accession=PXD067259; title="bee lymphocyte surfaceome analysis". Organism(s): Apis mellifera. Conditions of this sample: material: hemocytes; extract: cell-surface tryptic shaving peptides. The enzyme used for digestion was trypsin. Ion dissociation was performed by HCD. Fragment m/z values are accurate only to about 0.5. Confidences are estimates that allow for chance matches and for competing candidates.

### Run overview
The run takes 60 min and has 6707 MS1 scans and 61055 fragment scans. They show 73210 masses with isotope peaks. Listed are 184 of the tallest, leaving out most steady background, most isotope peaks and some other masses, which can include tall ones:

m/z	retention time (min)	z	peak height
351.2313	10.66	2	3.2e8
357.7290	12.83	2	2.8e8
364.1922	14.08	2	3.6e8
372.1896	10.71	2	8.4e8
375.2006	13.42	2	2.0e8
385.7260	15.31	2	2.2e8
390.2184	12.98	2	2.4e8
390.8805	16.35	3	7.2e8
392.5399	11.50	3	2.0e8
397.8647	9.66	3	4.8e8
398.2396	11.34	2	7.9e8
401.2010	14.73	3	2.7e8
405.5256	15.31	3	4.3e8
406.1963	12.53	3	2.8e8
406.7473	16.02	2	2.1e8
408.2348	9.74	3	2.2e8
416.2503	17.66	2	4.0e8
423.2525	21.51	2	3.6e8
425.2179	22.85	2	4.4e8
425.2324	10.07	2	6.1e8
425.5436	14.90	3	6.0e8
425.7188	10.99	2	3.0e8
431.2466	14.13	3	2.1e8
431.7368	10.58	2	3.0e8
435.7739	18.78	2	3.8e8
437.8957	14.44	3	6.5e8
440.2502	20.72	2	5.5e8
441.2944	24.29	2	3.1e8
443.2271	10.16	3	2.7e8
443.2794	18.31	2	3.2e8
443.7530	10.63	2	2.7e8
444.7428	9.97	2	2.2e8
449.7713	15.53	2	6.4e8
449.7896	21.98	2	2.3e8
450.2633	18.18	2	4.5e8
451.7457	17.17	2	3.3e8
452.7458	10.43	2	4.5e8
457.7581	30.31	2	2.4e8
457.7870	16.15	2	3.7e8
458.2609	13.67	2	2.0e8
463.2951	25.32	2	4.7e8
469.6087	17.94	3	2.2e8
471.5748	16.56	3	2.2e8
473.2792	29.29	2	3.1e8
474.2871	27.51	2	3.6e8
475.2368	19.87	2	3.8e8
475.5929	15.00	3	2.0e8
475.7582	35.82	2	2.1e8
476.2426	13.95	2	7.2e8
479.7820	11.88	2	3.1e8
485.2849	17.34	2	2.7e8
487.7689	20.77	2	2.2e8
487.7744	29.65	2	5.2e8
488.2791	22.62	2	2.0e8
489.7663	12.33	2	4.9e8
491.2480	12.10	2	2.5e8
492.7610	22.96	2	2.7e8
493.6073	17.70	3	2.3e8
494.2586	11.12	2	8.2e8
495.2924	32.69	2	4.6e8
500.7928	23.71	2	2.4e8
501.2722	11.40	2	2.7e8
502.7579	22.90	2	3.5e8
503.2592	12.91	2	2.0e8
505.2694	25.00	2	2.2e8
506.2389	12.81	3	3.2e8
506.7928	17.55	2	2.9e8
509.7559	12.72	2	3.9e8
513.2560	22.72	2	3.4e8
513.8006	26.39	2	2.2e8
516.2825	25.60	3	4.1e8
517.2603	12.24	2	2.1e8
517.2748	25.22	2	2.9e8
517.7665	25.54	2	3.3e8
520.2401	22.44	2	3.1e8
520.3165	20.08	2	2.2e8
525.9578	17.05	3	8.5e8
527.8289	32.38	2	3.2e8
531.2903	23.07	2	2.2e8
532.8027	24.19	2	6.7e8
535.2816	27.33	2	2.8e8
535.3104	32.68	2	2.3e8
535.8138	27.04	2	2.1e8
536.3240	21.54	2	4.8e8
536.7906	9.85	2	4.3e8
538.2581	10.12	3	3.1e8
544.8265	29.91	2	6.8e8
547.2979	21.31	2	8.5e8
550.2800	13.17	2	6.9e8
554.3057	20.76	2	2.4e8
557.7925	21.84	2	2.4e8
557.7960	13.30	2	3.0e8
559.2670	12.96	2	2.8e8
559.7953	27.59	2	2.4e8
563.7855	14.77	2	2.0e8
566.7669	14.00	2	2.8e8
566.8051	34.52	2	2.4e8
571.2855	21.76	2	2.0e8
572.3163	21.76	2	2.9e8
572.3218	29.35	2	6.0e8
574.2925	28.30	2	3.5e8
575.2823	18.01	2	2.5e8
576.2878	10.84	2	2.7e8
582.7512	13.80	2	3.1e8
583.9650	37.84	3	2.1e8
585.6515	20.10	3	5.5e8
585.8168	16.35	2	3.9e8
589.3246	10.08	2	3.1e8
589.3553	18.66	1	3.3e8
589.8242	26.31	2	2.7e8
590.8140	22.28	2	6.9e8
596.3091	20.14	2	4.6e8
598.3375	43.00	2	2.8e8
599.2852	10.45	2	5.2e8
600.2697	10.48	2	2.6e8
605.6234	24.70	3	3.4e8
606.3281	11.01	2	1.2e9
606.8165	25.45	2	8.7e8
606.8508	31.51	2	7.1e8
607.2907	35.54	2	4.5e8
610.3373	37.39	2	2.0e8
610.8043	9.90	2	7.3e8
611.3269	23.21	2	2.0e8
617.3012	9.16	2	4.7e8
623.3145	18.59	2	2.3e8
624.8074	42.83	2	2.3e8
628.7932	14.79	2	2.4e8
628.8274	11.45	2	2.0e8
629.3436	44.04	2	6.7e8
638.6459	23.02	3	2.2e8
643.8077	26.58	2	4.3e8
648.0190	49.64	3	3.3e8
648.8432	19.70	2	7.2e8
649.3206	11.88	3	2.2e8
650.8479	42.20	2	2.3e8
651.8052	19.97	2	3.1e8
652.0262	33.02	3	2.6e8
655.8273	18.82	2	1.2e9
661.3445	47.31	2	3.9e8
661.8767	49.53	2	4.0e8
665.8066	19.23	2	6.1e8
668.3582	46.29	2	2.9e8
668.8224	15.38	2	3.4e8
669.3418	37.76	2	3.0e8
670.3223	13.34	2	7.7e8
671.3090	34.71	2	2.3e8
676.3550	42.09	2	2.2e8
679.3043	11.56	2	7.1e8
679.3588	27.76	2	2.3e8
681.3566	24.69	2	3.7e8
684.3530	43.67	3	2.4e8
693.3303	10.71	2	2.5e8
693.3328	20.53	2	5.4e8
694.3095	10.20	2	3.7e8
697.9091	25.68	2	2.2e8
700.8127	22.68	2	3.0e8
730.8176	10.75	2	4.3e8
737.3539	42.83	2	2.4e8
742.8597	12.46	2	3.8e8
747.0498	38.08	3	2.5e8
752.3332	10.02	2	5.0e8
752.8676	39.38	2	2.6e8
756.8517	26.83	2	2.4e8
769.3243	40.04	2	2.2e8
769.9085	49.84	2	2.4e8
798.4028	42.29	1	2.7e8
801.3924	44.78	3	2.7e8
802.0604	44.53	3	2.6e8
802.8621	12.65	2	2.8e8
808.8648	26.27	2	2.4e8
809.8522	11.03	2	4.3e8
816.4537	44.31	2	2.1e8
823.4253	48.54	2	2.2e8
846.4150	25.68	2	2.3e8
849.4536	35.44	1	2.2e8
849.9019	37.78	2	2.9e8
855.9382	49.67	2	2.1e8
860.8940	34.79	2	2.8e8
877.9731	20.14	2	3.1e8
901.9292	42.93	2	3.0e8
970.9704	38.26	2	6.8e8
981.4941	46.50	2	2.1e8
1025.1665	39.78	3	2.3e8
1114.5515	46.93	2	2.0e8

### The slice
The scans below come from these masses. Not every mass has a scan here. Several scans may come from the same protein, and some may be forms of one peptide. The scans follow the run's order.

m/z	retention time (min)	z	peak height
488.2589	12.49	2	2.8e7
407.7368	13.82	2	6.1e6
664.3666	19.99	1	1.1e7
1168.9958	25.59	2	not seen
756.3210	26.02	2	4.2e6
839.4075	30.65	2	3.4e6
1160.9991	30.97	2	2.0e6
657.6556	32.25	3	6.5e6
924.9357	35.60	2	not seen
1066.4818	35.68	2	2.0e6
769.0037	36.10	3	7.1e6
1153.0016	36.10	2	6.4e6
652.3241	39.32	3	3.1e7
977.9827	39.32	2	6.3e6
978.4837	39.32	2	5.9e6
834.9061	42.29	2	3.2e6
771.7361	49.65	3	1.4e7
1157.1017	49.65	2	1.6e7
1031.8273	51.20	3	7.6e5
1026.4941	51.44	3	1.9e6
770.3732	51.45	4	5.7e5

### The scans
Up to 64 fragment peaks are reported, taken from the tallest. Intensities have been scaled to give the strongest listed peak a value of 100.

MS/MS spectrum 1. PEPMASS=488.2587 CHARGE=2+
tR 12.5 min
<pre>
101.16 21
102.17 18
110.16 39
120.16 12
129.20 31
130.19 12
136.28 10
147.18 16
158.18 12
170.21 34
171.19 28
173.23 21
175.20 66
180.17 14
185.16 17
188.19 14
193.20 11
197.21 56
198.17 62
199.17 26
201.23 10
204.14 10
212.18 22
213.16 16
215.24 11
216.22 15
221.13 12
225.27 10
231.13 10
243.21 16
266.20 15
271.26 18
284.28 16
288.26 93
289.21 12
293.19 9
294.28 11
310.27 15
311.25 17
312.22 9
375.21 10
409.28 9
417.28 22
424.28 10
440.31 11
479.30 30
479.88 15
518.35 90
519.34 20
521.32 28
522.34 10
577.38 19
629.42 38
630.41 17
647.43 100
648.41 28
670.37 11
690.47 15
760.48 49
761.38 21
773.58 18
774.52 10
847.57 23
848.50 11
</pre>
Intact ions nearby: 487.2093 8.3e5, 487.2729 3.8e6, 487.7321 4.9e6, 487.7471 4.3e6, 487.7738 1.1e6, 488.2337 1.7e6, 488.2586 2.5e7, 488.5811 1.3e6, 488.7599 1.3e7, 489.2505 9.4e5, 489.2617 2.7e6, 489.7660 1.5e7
Top hit: QSIETEIR (prob. 99%)
Source protein: vesicle-fusing ATPase (409377, A0A7M7GVC8)
What each peak is:
a1 101.16
y1-NH3 158.18
y1 175.20
a2 188.19
b2-H2O 198.17
b2 216.22
y2-NH3 271.26
y2 288.26
b3-H2O 311.25
y3 417.28
y7^2+ 424.28
b4-H2O 440.31
precursor-H2O^2+ 479.30
y4 518.35
y4 M+1 519.34
y5 647.43
y5 M+1 648.41
b6-H2O 670.37
y6 760.48
y6 M+1 761.38
y7 847.57
y7 M+1 848.50

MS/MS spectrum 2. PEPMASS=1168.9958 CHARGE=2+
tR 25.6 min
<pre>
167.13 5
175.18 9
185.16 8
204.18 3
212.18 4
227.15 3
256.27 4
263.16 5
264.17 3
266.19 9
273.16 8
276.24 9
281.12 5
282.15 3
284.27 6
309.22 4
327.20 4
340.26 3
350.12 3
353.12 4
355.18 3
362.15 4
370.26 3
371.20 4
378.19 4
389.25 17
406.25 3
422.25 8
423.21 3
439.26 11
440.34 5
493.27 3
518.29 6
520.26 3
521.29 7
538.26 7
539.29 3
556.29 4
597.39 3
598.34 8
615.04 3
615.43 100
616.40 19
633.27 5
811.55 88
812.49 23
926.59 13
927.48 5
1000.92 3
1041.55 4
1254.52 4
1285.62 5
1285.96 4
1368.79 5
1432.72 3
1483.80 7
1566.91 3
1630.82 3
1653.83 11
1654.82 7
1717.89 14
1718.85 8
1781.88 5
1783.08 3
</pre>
Top hit: ASNPSVSM[Oxidation]DM[Oxidation]DEDDPVPEITR (prob. 99%)
Source protein: vesicle-fusing ATPase (409377, A0A7M7GVC8)
What each peak is:
y1 175.18
b3-NH3 256.27
b3 273.16
y2 276.24
b4-NH3 353.12
b4 370.26
y3 389.25
b5-H2O 439.26
y4 518.29
b6-H2O 538.26
b6 556.29
y5-H2O 597.39
y5-NH3 598.34
y5 615.43
y5 M+1 616.40
y7 811.55
y7 M+1 812.49
y8 926.59
y8 M+1 927.48
y9 1041.55
y11 1285.62
y12 1432.72
y15 1781.88
y15 M+1 1783.08

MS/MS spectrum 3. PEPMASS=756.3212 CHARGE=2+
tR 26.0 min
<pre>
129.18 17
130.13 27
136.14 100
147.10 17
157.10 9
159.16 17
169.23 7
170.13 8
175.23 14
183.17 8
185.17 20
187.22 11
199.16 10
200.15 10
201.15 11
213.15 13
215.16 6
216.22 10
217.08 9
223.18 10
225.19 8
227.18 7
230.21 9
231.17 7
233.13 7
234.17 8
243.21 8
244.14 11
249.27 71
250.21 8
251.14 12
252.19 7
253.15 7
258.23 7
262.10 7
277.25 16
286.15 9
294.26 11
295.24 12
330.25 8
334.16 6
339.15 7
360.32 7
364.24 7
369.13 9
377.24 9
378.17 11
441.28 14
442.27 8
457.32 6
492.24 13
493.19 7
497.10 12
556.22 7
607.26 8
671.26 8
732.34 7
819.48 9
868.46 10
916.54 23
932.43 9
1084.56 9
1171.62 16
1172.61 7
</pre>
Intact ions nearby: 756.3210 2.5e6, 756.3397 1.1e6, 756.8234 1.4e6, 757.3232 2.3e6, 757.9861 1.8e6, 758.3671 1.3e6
Top hit: LYSSENFDDFM[Oxidation]K (prob. 99%)
Source protein: Fatty acid-binding protein, muscle (Fabp, Q76LA4)
What each peak is:
y1-H2O 129.18
y1-NH3 130.13
Imm-Y 136.14
y1 147.10
a2 249.27
b2 277.25
y2 294.26
b3 364.24
y3 441.28
y4 556.22
y5 671.26
y7 932.43

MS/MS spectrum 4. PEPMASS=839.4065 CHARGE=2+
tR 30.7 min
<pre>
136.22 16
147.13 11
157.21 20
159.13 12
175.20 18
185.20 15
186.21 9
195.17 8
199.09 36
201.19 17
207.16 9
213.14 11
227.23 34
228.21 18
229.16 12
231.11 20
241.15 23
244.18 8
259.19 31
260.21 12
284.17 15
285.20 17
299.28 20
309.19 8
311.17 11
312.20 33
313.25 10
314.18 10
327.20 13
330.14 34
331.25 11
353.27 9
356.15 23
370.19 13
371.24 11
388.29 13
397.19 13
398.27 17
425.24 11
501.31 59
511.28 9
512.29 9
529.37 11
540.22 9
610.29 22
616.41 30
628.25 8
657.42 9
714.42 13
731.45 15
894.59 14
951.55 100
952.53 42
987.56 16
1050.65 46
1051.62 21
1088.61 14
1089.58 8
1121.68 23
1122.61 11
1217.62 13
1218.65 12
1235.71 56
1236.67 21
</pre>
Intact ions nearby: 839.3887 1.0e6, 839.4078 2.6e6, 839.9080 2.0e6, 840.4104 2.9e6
Top hit: EEALNAVGYDDIGGVR (prob. 99%)
Source protein: vesicle-fusing ATPase (409377, A0A7M7GVC8)
What each peak is:
Imm-Y 136.22
y1-H2O 157.21
y1 175.20
a2 231.11
b2-H2O 241.15
b2 259.19
b3-H2O 312.20
b3 330.14
y3 331.25
y4 388.29
b4-H2O 425.24
y5 501.31
a5 529.37
b5-NH3 540.22
b6-H2O 610.29
y6 616.41
b6 628.25
y7-NH3 714.42
y7 731.45
y8 894.59
y9 951.55
y9 M+1 952.53
y10 1050.65
y10 M+1 1051.62
y11 1121.68
y11 M+1 1122.61
y12-H2O 1217.62
y12 1235.71
y12 M+1 1236.67

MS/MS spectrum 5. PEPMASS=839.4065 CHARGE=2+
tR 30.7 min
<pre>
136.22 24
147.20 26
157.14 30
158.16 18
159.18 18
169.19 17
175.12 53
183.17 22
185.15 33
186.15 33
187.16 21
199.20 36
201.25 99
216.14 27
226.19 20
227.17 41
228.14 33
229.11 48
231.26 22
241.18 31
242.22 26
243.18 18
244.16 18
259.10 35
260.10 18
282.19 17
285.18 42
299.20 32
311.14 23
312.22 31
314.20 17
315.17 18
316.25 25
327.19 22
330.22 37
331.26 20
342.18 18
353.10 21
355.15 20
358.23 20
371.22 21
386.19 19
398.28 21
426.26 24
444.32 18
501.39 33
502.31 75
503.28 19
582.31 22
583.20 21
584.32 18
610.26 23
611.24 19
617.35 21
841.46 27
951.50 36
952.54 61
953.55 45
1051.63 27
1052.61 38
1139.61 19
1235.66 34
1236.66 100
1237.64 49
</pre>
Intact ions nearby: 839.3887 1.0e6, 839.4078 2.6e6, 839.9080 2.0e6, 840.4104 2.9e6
The same precursor as scan 4 and at about the same time. The peaks in common include scan 4's b2, b3, y1, y3, y5, y9 and y12.
Top hit: EEALNAVGYDDIGGVR (prob. 90%)
Source protein: vesicle-fusing ATPase (409377, A0A7M7GVC8)
What each peak is:
Imm-Y 136.22
y1-H2O 157.14
y1 175.12
a2 231.26
b2-H2O 241.18
b2 259.10
b3-H2O 312.22
y3-NH3 314.20
b3 330.22
y3 331.26
y4-NH3 371.22
b4-NH3 426.26
y5 501.39
b6-H2O 610.26
y9 951.50
y12 1235.66

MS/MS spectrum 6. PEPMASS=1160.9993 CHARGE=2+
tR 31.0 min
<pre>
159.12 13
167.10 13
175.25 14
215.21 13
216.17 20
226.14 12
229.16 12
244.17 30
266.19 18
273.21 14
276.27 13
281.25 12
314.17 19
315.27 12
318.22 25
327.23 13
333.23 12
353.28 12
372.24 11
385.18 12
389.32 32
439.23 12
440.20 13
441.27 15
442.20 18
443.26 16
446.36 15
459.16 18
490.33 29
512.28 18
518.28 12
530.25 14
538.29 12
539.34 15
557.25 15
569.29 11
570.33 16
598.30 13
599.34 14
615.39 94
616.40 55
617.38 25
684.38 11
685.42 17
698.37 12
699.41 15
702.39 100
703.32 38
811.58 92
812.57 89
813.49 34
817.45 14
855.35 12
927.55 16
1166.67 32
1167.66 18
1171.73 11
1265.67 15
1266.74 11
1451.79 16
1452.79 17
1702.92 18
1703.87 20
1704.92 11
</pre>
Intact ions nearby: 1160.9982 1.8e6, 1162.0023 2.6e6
Top hit: ASNPSVSM[Oxidation]DMDEDDPVPEITR (prob. 45%); else ASNPSVSMDM[Oxidation]DEDDPVPEITR (prob. 40%)
Positional isomers that this scan does not fully resolve.
Source protein: vesicle-fusing ATPase (409377, A0A7M7GVC8)
What each peak is for the leading candidate:
b2 159.12
y1 175.25
b3 273.21
y2 276.27
b4-NH3 353.28
y3-NH3 372.24
y3 389.32
b5-H2O 439.23
b5-NH3 440.20
y4 518.28
b6-H2O 538.29
b6-NH3 539.34
y5-NH3 598.30
y5 615.39
y7 811.58

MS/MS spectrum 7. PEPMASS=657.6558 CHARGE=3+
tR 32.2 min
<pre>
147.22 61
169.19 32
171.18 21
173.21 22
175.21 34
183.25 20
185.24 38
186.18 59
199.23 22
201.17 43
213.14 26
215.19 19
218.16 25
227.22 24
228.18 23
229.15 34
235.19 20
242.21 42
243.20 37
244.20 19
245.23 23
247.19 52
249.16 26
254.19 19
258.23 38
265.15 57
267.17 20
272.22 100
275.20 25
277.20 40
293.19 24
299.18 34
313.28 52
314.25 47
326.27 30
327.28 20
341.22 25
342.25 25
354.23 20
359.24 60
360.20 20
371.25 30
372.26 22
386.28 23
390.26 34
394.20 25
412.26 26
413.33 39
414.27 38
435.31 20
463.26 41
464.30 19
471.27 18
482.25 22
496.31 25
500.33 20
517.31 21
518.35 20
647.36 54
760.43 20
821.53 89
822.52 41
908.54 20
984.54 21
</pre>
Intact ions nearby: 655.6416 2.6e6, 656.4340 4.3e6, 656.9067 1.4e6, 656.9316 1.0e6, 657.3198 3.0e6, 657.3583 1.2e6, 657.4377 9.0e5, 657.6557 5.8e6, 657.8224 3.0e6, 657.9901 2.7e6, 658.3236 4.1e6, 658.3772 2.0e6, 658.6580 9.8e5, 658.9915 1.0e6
Top hit: M[Oxidation]ELQELVQYPVEHPDK (prob. 99%)
Source protein: vesicle-fusing ATPase (409377, A0A7M7GVC8)
What each peak is:
y1 147.22
y2-NH3 245.23
a2 249.16
b2 277.20
y5^2+ 313.28
y3-H2O 341.22
y3-NH3 342.25
y3 359.24
y3 M+1 360.20
b3 390.26
y4 496.31
b4-H2O 500.33
b5 647.36
b6 760.43
y7 821.53
y7 M+1 822.52
y8 984.54

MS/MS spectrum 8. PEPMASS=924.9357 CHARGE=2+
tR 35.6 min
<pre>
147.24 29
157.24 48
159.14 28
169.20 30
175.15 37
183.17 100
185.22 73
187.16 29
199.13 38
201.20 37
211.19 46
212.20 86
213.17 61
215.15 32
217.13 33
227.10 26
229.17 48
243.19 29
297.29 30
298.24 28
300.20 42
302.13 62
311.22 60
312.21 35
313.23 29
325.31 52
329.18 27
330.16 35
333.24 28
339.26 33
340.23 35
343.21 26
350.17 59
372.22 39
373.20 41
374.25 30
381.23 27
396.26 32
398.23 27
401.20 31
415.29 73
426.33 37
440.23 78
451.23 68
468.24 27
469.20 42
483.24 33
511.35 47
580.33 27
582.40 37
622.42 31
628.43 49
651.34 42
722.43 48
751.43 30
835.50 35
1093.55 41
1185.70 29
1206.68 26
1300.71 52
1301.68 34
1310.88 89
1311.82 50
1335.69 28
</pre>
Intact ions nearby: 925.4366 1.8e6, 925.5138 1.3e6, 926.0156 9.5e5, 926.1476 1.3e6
Top hit: LADDVELEEIAAETHGH (prob. 99%)
Source protein: vesicle-fusing ATPase (409377, A0A7M7GVC8)
What each peak is:
a2 157.24
b2 185.22
y2 213.17
b3 300.20
y3 350.17
b4-NH3 398.23
b4 415.29
y4 451.23
y5 580.33
y6 651.34
y7 722.43
y8 835.50
y10 1093.55
y11 1206.68
y12 1335.69

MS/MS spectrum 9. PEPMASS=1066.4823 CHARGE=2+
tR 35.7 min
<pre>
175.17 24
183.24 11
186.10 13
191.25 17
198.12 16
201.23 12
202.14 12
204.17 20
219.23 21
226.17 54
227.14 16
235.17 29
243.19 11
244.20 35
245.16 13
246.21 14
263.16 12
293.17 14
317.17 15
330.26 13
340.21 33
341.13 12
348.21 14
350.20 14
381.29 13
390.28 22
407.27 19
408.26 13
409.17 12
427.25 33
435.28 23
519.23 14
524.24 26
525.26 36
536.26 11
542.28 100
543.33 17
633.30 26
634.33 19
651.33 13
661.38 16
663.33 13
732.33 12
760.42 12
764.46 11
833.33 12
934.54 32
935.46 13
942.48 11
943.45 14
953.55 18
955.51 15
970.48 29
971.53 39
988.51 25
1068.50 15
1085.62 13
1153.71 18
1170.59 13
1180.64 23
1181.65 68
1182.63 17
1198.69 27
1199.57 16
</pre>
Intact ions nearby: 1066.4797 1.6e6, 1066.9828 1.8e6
Top hit: QDYEDISHPIPQNSDFAGV (prob. 99%)
Source protein: Uncharacterized protein LOC113218579 (LOC113218579, A0A7M7MU13)
What each peak is:
y2 175.17
b2-H2O 226.17
b2 244.20
y3 246.21
b3-NH3 390.28
b3 407.27
b4-NH3 519.23
b4 536.26
b5-H2O 633.30
b5 651.33
b6 764.46
b7-H2O 833.33
y9 934.54
y9 M+1 935.46
b8-H2O 970.48
b8-NH3 971.53
b8 988.51
b9-NH3 1068.50
b9 1085.62
a10 1170.59
b10-H2O 1180.64
b10-NH3 1181.65
b10-NH3 M+1 1182.63
b10 1198.69
b10 M+1 1199.57

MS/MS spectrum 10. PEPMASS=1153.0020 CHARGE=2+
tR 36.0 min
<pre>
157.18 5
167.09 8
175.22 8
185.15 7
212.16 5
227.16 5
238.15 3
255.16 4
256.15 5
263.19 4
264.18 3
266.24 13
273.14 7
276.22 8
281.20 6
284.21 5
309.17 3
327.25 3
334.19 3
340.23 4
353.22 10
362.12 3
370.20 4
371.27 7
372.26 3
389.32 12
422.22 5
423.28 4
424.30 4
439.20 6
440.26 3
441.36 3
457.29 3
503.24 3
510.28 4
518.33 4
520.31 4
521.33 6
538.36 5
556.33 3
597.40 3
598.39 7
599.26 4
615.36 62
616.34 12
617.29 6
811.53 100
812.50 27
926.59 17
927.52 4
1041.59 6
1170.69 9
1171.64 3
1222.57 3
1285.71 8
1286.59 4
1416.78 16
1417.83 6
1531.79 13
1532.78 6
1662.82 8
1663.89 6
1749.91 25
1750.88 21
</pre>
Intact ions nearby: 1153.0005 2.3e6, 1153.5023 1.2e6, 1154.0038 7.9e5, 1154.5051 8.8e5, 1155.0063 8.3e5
Against scan 2, this peptide measures about 31.99 Da lighter. The peaks in common include that scan's y2, y3, y4, y5, y7, y8, y9 and y11. Shifted by that mass: scan 2's y15 to 1749.91.
Top hit: ASNPSVSMDMDEDDPVPEITR (prob. 99%)
Source protein: vesicle-fusing ATPase (409377, A0A7M7GVC8)
What each peak is:
y1-H2O 157.18
y1 175.22
b3-H2O 255.16
b3-NH3 256.15
b3 273.14
y2 276.22
b4-NH3 353.22
b4 370.20
y3-H2O 371.27
y3 389.32
b5-H2O 439.20
b5 457.29
y4 518.33
b6-H2O 538.36
b6 556.33
y5-H2O 597.40
y5-NH3 598.39
y5-NH3 M+1 599.26
y5 615.36
y5 M+1 616.34
y7 811.53
y7 M+1 812.50
y8 926.59
y8 M+1 927.52
y9 1041.59
y10 1170.69
y10 M+1 1171.64
y11 1285.71
y11 M+1 1286.59
y12 1416.78
y12 M+1 1417.83
y13 1531.79
y13 M+1 1532.78
y14 1662.82
y14 M+1 1663.89
y15 1749.91
y15 M+1 1750.88

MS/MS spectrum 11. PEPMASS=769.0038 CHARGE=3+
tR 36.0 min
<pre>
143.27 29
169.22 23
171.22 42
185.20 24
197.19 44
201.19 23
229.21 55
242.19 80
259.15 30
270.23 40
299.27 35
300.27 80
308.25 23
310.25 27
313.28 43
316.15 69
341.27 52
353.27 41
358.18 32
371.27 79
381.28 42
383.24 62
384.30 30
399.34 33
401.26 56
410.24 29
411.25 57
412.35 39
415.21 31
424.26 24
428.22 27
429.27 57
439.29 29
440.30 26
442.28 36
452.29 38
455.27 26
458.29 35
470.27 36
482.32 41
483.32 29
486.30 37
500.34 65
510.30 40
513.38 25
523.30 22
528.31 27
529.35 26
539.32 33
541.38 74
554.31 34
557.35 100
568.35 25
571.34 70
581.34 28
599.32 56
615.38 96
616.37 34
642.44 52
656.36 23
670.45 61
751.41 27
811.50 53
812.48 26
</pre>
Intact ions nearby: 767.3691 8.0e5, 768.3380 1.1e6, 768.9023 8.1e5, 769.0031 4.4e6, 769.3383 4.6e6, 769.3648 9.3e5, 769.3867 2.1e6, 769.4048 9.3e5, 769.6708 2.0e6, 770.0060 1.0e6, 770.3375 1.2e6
Top hit: ASNPSVSMDMDEDDPVPEITR (prob. 60%)
Source protein: vesicle-fusing ATPase (409377, A0A7M7GVC8), if the peptide is right
What each peak is:
y2-NH3 259.15
y5^2+ 308.25
b5-H2O 439.29
a6 528.31
b11^2+ 568.35
y5 615.38
y5 M+1 616.37
y7 811.50
y7 M+1 812.48

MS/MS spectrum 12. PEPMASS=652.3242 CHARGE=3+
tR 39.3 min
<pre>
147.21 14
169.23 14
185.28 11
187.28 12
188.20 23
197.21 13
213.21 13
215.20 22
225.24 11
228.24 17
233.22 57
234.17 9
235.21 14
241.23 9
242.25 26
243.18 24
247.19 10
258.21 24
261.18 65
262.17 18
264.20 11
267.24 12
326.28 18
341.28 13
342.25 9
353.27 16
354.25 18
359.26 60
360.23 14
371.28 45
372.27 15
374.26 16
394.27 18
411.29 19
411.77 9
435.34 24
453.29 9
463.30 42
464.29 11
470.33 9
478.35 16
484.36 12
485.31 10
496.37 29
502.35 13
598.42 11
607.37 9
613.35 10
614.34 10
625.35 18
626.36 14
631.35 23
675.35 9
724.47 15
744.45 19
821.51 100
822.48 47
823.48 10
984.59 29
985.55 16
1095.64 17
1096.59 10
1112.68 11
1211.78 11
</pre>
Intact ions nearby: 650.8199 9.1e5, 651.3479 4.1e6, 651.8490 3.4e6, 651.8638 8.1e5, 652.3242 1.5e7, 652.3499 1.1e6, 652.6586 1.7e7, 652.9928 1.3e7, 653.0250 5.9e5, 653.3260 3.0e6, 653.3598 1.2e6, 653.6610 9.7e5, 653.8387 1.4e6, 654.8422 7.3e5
Relative to scan 7, the neutral mass is about 15.99 Da lighter. The peaks in common include that scan's y1, y3, y4, y7 and y8. Moved by the same mass: scan 7's b2 to 261.18, b3 to 374.26, b5 to 631.35, b6 to 744.45.
Top hit: MELQELVQYPVEHPDK (prob. 99%)
Source protein: vesicle-fusing ATPase (409377, A0A7M7GVC8)
What each peak is:
y1 147.21
a2 233.22
b2 261.18
y2 262.17
y3-H2O 341.28
y3 359.26
y3 M+1 360.23
b3 374.26
y7^2+ 411.29
y4-H2O 478.35
y4 496.37
b4 502.35
y5-H2O or b10-H2O^2+ 607.37
b5-H2O 613.35
b5-NH3 614.34
y5 625.35
b5 631.35
y6 724.47
b6 744.45
y7 821.51
y7 M+1 822.48
y8 984.59
y8 M+1 985.55
y9-NH3 1095.64
y9-NH3 M+1 1096.59
y9 1112.68
y10 1211.78

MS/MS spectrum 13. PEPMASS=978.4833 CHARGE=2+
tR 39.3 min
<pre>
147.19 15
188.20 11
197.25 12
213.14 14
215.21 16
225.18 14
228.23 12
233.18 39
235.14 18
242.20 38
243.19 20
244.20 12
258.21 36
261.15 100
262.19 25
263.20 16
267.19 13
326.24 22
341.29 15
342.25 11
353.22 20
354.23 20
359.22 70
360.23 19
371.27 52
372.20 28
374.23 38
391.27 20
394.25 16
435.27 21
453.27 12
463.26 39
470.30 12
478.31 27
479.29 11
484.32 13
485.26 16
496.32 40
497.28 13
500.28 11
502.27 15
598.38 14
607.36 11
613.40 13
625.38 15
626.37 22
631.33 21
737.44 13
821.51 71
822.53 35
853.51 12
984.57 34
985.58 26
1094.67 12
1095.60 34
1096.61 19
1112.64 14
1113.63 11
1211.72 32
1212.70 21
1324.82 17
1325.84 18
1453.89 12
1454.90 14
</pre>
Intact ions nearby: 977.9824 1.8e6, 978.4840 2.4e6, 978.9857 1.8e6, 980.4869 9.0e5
Top hit: MELQELVQYPVEHPDK as its M+1 isotope (prob. 99%)
Source protein: vesicle-fusing ATPase (409377, A0A7M7GVC8)
What each peak is:
y1 147.19
a2 233.18
b2 261.15
y2 262.19
y3-H2O 341.29
y3 359.22
y3 M+1 360.23
b3 374.23
y4-H2O 478.31
b4-H2O 484.32
b4-NH3 485.26
y4 496.32
y4 M+1 497.28
b4 502.27
y5-H2O 607.36
b5-H2O 613.40
y5 625.38
b5 631.33
y7 821.51
y7 M+1 822.53
y8 984.57
y8 M+1 985.58
y9-NH3 1095.60
y9-NH3 M+1 1096.61
y9 1112.64
y9 M+1 1113.63
y10 1211.72
y10 M+1 1212.70
y11 1324.82
y12 1453.89
y12 M+1 1454.90

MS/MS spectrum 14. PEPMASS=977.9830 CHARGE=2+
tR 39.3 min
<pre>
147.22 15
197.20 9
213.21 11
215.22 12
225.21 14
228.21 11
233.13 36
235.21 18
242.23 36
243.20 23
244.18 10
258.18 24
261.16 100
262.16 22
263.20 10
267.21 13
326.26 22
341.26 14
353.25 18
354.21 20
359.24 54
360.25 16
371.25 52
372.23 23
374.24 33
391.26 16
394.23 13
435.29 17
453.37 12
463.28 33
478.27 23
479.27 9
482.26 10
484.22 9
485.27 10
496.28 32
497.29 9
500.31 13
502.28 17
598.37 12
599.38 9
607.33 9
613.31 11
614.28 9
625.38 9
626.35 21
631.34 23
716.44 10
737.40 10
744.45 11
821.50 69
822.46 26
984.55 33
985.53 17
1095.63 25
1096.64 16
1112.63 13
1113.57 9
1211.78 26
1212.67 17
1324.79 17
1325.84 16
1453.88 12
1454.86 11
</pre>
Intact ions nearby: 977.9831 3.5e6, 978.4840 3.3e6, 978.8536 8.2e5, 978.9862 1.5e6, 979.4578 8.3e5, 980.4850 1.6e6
The same neutral mass as scan 12, in a different charge state and at about the same time. The peaks in common include that scan's y2, y3, y4, y5, y7, y8, y9 and y10.
Top hit: MELQELVQYPVEHPDK (prob. 99%)
Source protein: vesicle-fusing ATPase (409377, A0A7M7GVC8)
What each peak is:
y1 147.22
a2 233.13
b2 261.16
y2 262.16
y3-H2O 341.26
y3 359.24
y3 M+1 360.25
b3 374.24
y4-H2O 478.27
b4-H2O 484.22
b4-NH3 485.27
y4 496.28
y4 M+1 497.29
b4 502.28
y5-H2O 607.33
b5-H2O 613.31
y5 625.38
b5 631.34
a6 716.44
b6 744.45
y7 821.50
y7 M+1 822.46
y8 984.55
y8 M+1 985.53
y9 1112.63
y9 M+1 1113.57
y10 1211.78
y10 M+1 1212.67
y11 1324.79
y11 M+1 1325.84
y12 1453.88
y12 M+1 1454.86

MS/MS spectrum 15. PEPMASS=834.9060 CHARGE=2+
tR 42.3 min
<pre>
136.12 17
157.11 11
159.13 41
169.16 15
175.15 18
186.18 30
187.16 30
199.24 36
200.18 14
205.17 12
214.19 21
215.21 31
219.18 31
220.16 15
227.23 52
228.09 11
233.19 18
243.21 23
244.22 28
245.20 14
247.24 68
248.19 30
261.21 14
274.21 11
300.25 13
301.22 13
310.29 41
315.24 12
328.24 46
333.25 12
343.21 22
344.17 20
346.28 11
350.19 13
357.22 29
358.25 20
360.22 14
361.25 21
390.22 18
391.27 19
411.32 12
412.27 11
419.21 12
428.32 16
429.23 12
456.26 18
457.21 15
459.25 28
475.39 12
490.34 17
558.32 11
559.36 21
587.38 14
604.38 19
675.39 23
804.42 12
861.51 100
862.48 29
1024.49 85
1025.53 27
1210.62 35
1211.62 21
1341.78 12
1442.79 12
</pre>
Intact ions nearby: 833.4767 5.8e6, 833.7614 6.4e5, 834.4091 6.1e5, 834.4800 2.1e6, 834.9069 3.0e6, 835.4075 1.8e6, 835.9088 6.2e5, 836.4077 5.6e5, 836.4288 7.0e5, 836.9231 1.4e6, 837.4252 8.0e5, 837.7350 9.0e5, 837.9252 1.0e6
Top hit: LLTM[Oxidation]WFGESEANVR (prob. 95%)
Source protein: vesicle-fusing ATPase (409377, A0A7M7GVC8)
What each peak is:
y1-H2O 157.11
Imm-W 159.13
y1 175.15
a2 199.24
b2 227.23
y2 274.21
a3 300.25
b3-H2O 310.29
b3 328.24
y4 459.25
b4 475.39
y6 675.39
y7 804.42
y8 861.51
y8 M+1 862.48
b10 1210.62
b10 M+1 1211.62
y11 1341.78
y12 1442.79

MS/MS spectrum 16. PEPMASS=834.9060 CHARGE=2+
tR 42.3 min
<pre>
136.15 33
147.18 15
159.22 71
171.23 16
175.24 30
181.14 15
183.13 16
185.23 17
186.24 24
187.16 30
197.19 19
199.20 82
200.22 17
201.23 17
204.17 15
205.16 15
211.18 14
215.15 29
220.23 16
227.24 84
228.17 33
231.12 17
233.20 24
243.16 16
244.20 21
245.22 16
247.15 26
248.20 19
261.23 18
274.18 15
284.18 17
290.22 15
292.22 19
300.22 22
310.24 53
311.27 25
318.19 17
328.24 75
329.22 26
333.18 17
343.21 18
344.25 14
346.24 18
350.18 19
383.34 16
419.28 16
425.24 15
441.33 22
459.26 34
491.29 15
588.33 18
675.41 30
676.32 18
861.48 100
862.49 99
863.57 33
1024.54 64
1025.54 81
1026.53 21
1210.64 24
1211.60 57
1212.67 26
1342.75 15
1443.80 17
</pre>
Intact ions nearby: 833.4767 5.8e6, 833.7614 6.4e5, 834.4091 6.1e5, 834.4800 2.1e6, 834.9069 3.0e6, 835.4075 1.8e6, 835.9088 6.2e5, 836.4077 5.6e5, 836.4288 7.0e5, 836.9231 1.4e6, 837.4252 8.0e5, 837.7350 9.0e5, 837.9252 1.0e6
The same precursor as scan 15 and at about the same time. The peaks in common include that scan's b2, b3, b10, y1, y2, y4, y6 and y8.
Top hit: LLTM[Oxidation]WFGESEANVR (prob. 75%); else LLTMW[Oxidation]FGESEANVR (prob. 20%)
Positional isomers that this scan does not fully resolve.
Source protein: vesicle-fusing ATPase (409377, A0A7M7GVC8)
What each peak is for the leading candidate:
Imm-W 159.22
y1 175.24
a2 199.20
b2 227.24
y2 274.18
a3 300.22
b3-H2O 310.24
b3 328.24
y4-H2O 441.33
y4 459.26
y5 588.33
y6 675.41
y8 861.48
b10 1210.64

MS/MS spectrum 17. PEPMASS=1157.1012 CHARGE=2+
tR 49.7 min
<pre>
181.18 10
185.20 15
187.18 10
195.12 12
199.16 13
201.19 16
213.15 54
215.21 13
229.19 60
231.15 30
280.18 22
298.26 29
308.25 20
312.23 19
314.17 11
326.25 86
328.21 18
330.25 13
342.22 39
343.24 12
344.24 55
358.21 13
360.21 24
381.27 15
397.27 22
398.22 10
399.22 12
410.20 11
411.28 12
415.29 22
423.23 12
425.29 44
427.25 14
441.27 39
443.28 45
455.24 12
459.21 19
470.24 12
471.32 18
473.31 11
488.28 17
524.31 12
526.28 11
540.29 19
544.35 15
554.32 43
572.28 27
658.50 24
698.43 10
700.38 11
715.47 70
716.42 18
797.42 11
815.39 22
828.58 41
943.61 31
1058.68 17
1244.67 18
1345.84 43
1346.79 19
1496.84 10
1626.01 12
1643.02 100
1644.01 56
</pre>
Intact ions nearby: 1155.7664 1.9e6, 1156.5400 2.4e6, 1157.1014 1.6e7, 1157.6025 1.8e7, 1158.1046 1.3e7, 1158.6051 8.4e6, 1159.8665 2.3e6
Top hit: ETIVEVPTVTWDDIGGLQNVK (prob. 99%)
Source protein: vesicle-fusing ATPase (409377, A0A7M7GVC8)
What each peak is:
b2-H2O 213.15
y2-NH3 229.19
b2 231.15
b3-H2O 326.25
y3-H2O 342.22
b3 344.24
y3 360.21
a4 415.29
b4-H2O 425.29
b4 443.28
y4-H2O 470.24
y4-NH3 471.32
y4 488.28
a5 544.35
b5-H2O 554.32
b5 572.28
y6 658.50
y7-NH3 698.43
y7 715.47
y7 M+1 716.42
y8 828.58
y9 943.61
y10 1058.68
y11 1244.67
y12 1345.84
y12 M+1 1346.79
y15 1643.02
y15 M+1 1644.01

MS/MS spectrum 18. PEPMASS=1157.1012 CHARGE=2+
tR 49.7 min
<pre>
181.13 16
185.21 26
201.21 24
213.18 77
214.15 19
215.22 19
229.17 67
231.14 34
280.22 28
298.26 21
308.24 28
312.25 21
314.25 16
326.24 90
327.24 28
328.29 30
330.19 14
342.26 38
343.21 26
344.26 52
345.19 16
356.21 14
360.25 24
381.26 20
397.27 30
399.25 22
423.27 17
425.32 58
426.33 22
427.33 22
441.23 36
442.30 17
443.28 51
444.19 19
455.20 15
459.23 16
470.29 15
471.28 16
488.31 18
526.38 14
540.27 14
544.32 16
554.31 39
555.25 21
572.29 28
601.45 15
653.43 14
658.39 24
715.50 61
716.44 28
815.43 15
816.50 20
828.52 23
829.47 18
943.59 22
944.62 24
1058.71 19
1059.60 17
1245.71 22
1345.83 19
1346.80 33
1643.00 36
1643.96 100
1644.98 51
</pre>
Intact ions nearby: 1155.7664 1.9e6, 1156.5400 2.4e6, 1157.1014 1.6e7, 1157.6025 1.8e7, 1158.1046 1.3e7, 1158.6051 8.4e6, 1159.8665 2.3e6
The same precursor as scan 17 and at about the same time. Recurring here: scan 17's y4, y6, y7, y8, y9, y10, y12 and y15.
Top hit: ETIVEVPTVTWDDIGGLQNVK (prob. 99%)
Source protein: vesicle-fusing ATPase (409377, A0A7M7GVC8)
What each peak is:
b2-H2O 213.18
y2-NH3 229.17
b2 231.14
b3-H2O 326.24
y3-H2O 342.26
b3 344.26
y3 360.25
b4-H2O 425.32
b4-H2O M+1 426.33
b4 443.28
b4 M+1 444.19
y4-H2O 470.29
y4-NH3 471.28
y4 488.31
a5 544.32
b5-H2O 554.31
b5 572.29
y5 601.45
b6-H2O 653.43
y6 658.39
y7 715.50
y7 M+1 716.44
y8 828.52
y9 943.59
y10 1058.71
y12 1345.83
y15 1643.00

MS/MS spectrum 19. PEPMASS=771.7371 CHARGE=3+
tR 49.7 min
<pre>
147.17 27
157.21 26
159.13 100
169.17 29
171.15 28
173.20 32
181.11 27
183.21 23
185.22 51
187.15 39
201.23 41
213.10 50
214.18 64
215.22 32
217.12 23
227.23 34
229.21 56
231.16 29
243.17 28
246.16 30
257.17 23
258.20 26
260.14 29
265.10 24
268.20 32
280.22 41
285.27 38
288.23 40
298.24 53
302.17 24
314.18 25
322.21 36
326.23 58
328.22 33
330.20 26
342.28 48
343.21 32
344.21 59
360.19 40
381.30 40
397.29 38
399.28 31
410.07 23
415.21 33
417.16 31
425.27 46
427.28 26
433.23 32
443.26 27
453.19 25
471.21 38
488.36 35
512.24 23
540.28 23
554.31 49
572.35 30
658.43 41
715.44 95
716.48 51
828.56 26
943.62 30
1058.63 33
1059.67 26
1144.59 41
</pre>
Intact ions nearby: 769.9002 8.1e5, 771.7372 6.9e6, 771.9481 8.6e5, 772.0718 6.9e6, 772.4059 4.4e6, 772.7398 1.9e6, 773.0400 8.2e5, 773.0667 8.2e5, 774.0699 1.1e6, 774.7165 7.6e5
Same neutral mass as scan 17, at another charge and at about the same time. Shared peaks include that scan's b5, y3, y4, y6, y7, y8, y9 and y10.
Top hit: ETIVEVPTVTWDDIGGLQNVK (prob. 99%)
Source protein: vesicle-fusing ATPase (409377, A0A7M7GVC8)
What each peak is:
y1 147.17
Imm-W 159.13
b2 231.16
y2 246.16
y3-H2O 342.28
b3 344.21
y3 360.19
b4 443.26
y4 488.36
b5 572.35
y6 658.43
y7 715.44
y7 M+1 716.48
y8 828.56
y9 943.62
y10 1058.63
y10 M+1 1059.67

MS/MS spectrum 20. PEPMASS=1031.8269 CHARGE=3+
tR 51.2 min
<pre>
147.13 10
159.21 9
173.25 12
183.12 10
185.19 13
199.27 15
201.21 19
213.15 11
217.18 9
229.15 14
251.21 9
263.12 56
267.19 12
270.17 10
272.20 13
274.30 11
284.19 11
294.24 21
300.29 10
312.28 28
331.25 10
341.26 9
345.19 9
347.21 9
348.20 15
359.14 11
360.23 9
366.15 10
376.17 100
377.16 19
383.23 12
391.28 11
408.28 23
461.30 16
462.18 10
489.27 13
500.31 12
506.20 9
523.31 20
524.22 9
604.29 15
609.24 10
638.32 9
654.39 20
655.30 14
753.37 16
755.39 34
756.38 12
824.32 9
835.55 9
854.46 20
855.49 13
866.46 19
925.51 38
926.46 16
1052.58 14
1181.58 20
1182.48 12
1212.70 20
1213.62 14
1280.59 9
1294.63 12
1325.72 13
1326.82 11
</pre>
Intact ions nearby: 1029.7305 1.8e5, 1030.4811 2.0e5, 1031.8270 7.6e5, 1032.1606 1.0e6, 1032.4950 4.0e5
Top hit: M[Oxidation]DLIDLEEEHIDAEVLSSLAVTMDNFK (prob. 99%)
Source protein: vesicle-fusing ATPase (409377, A0A7M7GVC8)
What each peak is:
y1 147.13
b2 263.12
y2 294.24
a3 348.20
b3 376.17
b3 M+1 377.16
y3-NH3 391.28
y3 408.28
a4 461.30
b4 489.27
y4 523.31
y4 M+1 524.22
b5 604.29
y5 654.39
y6 755.39
y6 M+1 756.38
b14^2+ 835.55
y7 854.46
y7 M+1 855.49
y8 925.51
y8 M+1 926.46
y11 1212.70
y12 1325.72
y12 M+1 1326.82

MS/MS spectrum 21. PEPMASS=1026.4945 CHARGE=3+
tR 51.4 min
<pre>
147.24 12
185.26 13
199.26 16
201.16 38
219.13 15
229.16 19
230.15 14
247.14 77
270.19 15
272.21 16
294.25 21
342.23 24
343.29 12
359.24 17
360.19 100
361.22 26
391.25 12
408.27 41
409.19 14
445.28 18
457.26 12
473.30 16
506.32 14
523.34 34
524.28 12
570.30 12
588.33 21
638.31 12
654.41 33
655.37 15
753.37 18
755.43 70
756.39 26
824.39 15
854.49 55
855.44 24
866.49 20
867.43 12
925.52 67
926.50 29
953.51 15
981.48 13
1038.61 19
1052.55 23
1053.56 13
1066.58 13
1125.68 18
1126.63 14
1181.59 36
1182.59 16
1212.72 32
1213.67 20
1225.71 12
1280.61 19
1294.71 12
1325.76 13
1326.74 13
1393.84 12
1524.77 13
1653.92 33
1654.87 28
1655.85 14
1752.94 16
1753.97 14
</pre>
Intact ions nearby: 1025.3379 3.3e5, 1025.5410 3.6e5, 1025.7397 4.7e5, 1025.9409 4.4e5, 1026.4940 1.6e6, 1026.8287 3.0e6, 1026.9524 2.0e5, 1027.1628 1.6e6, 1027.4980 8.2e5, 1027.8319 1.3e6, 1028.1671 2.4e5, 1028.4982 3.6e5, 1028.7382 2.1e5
Compared with scan 20, the neutral mass is about 16.00 Da lighter. Shared peaks include that scan's y2, y3, y4, y5, y6, y7, y8 and y12. Shifted by that mass: scan 20's b2 to 247.14, b3 to 360.19, b4 to 473.30, b5 to 588.33.
Top hit: MDLIDLEEEHIDAEVLSSLAVTMDNFK (prob. 99%)
Source protein: vesicle-fusing ATPase (409377, A0A7M7GVC8)
What each peak is:
y1 147.24
a2 219.13
b2-H2O 229.16
b2 247.14
y2 294.25
b3-H2O 342.23
b3 360.19
b3 M+1 361.22
y3-NH3 391.25
y3 408.27
y3 M+1 409.19
a4 445.28
b4 473.30
y4-NH3 506.32
y4 523.34
y4 M+1 524.28
b5-H2O 570.30
b5 588.33
y5 654.41
y5 M+1 655.37
y6 755.43
y6 M+1 756.39
y7 854.49
y7 M+1 855.44
y8 925.52
y8 M+1 926.50
y9 1038.61
y10 1125.68
y10 M+1 1126.63
y11 or b22^2+ 1212.72
b10 1225.71
y12 1325.76
b24-H2O^2+ 1326.74
b13 1524.77
b14 1653.92
b14 M+1 1654.87
b15 1752.94
b15 M+1 1753.97

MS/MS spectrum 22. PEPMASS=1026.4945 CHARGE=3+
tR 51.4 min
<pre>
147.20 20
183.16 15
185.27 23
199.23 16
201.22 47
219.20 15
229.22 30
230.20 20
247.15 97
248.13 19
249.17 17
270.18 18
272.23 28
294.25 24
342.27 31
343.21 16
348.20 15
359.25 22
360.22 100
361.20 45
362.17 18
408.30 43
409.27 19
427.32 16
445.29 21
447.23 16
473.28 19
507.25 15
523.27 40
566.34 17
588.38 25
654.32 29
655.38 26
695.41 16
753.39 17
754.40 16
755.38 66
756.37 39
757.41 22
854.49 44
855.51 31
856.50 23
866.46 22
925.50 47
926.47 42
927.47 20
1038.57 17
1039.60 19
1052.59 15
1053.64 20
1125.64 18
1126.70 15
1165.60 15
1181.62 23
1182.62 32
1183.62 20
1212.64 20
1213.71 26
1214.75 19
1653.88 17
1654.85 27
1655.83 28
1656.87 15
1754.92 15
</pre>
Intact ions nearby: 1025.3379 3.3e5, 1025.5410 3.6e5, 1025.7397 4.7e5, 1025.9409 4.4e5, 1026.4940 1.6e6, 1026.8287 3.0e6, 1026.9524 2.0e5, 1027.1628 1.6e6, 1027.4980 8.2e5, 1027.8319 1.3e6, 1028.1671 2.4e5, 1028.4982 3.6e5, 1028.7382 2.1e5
The same precursor as scan 21 and at about the same time. Shared peaks include that scan's y3, y4, y5, y6, y7, y8, y9 and y10.
Top hit: MDLIDLEEEHIDAEVLSSLAVTMDNFK (prob. 99%)
Source protein: vesicle-fusing ATPase (409377, A0A7M7GVC8)
What each peak is:
y1 147.20
a2 219.20
b2-H2O 229.22
b2 247.15
y2 294.25
b3 360.22
y3 408.30
a4 445.29
b4 473.28
y4 523.27
b5 588.38
y5 654.32
y6 755.38
y6 M+1 756.37
y7 854.49
y7 M+1 855.51
y8 925.50
y9 1038.57
y10 1125.64
y10 M+1 1126.70
y11 1212.64
b14 1653.88

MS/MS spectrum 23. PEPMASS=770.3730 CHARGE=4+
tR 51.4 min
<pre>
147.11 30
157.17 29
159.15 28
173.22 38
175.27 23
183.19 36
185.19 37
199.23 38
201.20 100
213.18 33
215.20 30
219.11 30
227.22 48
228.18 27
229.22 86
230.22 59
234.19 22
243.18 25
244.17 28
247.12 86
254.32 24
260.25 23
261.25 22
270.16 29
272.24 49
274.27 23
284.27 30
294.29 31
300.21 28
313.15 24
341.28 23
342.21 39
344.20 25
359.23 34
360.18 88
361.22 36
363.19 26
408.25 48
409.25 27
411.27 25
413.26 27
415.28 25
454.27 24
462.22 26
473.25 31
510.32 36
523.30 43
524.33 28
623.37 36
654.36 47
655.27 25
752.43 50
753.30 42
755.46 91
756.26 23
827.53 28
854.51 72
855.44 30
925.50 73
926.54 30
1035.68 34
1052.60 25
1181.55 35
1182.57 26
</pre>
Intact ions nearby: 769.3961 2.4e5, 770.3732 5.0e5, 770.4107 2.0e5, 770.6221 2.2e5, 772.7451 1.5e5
Top hit: MDLIDLEEEHIDAEVLSSLAVTMDNFK as its M+1 isotope (prob. 99%)
Source protein: vesicle-fusing ATPase (409377, A0A7M7GVC8)
What each peak is:
y1 147.11
a2 219.11
b2 247.12
y2 294.29
b3-H2O 342.21
b3 360.18
y3 408.25
b4 473.25
y4 523.30
y5 654.36
y5 M+1 655.27
y6 755.46
y6 M+1 756.26
b14^2+ 827.53
y7 854.51
y7 M+1 855.44
y8 925.50
y8 M+1 926.54

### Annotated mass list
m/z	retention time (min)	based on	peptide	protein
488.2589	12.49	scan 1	QSIETEIR	vesicle-fusing ATPase (A0A7M7GVC8)
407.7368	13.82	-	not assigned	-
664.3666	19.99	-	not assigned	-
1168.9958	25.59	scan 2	ASNPSVSM[Oxidation]DM[Oxidation]DEDDPVPEITR	vesicle-fusing ATPase (A0A7M7GVC8)
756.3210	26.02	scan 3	LYSSENFDDFM[Oxidation]K	Fabp
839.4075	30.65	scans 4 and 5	EEALNAVGYDDIGGVR	vesicle-fusing ATPase (A0A7M7GVC8)
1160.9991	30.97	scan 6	ASNPSVSM[Oxidation]DMDEDDPVPEITR (site uncertain)	vesicle-fusing ATPase (A0A7M7GVC8)
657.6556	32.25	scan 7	M[Oxidation]ELQELVQYPVEHPDK	vesicle-fusing ATPase (A0A7M7GVC8)
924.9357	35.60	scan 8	LADDVELEEIAAETHGH	vesicle-fusing ATPase (A0A7M7GVC8)
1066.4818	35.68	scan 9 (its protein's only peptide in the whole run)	QDYEDISHPIPQNSDFAGV	Uncharacterized protein LOC113218579 (A0A7M7MU13) (rests on one peptide)
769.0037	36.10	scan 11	ASNPSVSMDMDEDDPVPEITR (uncertain)	vesicle-fusing ATPase (A0A7M7GVC8), if the peptide is right
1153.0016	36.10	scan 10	ASNPSVSMDMDEDDPVPEITR	vesicle-fusing ATPase (A0A7M7GVC8)
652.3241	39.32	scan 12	MELQELVQYPVEHPDK	vesicle-fusing ATPase (A0A7M7GVC8)
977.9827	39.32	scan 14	MELQELVQYPVEHPDK	vesicle-fusing ATPase (A0A7M7GVC8)
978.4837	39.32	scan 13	MELQELVQYPVEHPDK as its M+1 isotope	vesicle-fusing ATPase (A0A7M7GVC8)
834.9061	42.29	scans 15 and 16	LLTM[Oxidation]WFGESEANVR	vesicle-fusing ATPase (A0A7M7GVC8)
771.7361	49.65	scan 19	ETIVEVPTVTWDDIGGLQNVK	vesicle-fusing ATPase (A0A7M7GVC8)
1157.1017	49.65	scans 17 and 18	ETIVEVPTVTWDDIGGLQNVK	vesicle-fusing ATPase (A0A7M7GVC8)
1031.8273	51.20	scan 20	M[Oxidation]DLIDLEEEHIDAEVLSSLAVTMDNFK	vesicle-fusing ATPase (A0A7M7GVC8)
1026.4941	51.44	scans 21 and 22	MDLIDLEEEHIDAEVLSSLAVTMDNFK	vesicle-fusing ATPase (A0A7M7GVC8)
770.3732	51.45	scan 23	MDLIDLEEEHIDAEVLSSLAVTMDNFK as its M+1 isotope	vesicle-fusing ATPase (A0A7M7GVC8)

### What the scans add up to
- Scans 1, 2, 4, 5, 6, 7, 8, 10, 12, 13, 14, 15, 16, 17, 18, 19, 20, 21, 22 and 23: 8 peptides of vesicle-fusing ATPase (409377, A0A7M7GVC8). These scans cover residues 192-207, 387-403, 424-450, 463-499, 544-557, 698-705 and 711-731 of its 800 residues. Scan 11 may belong here too.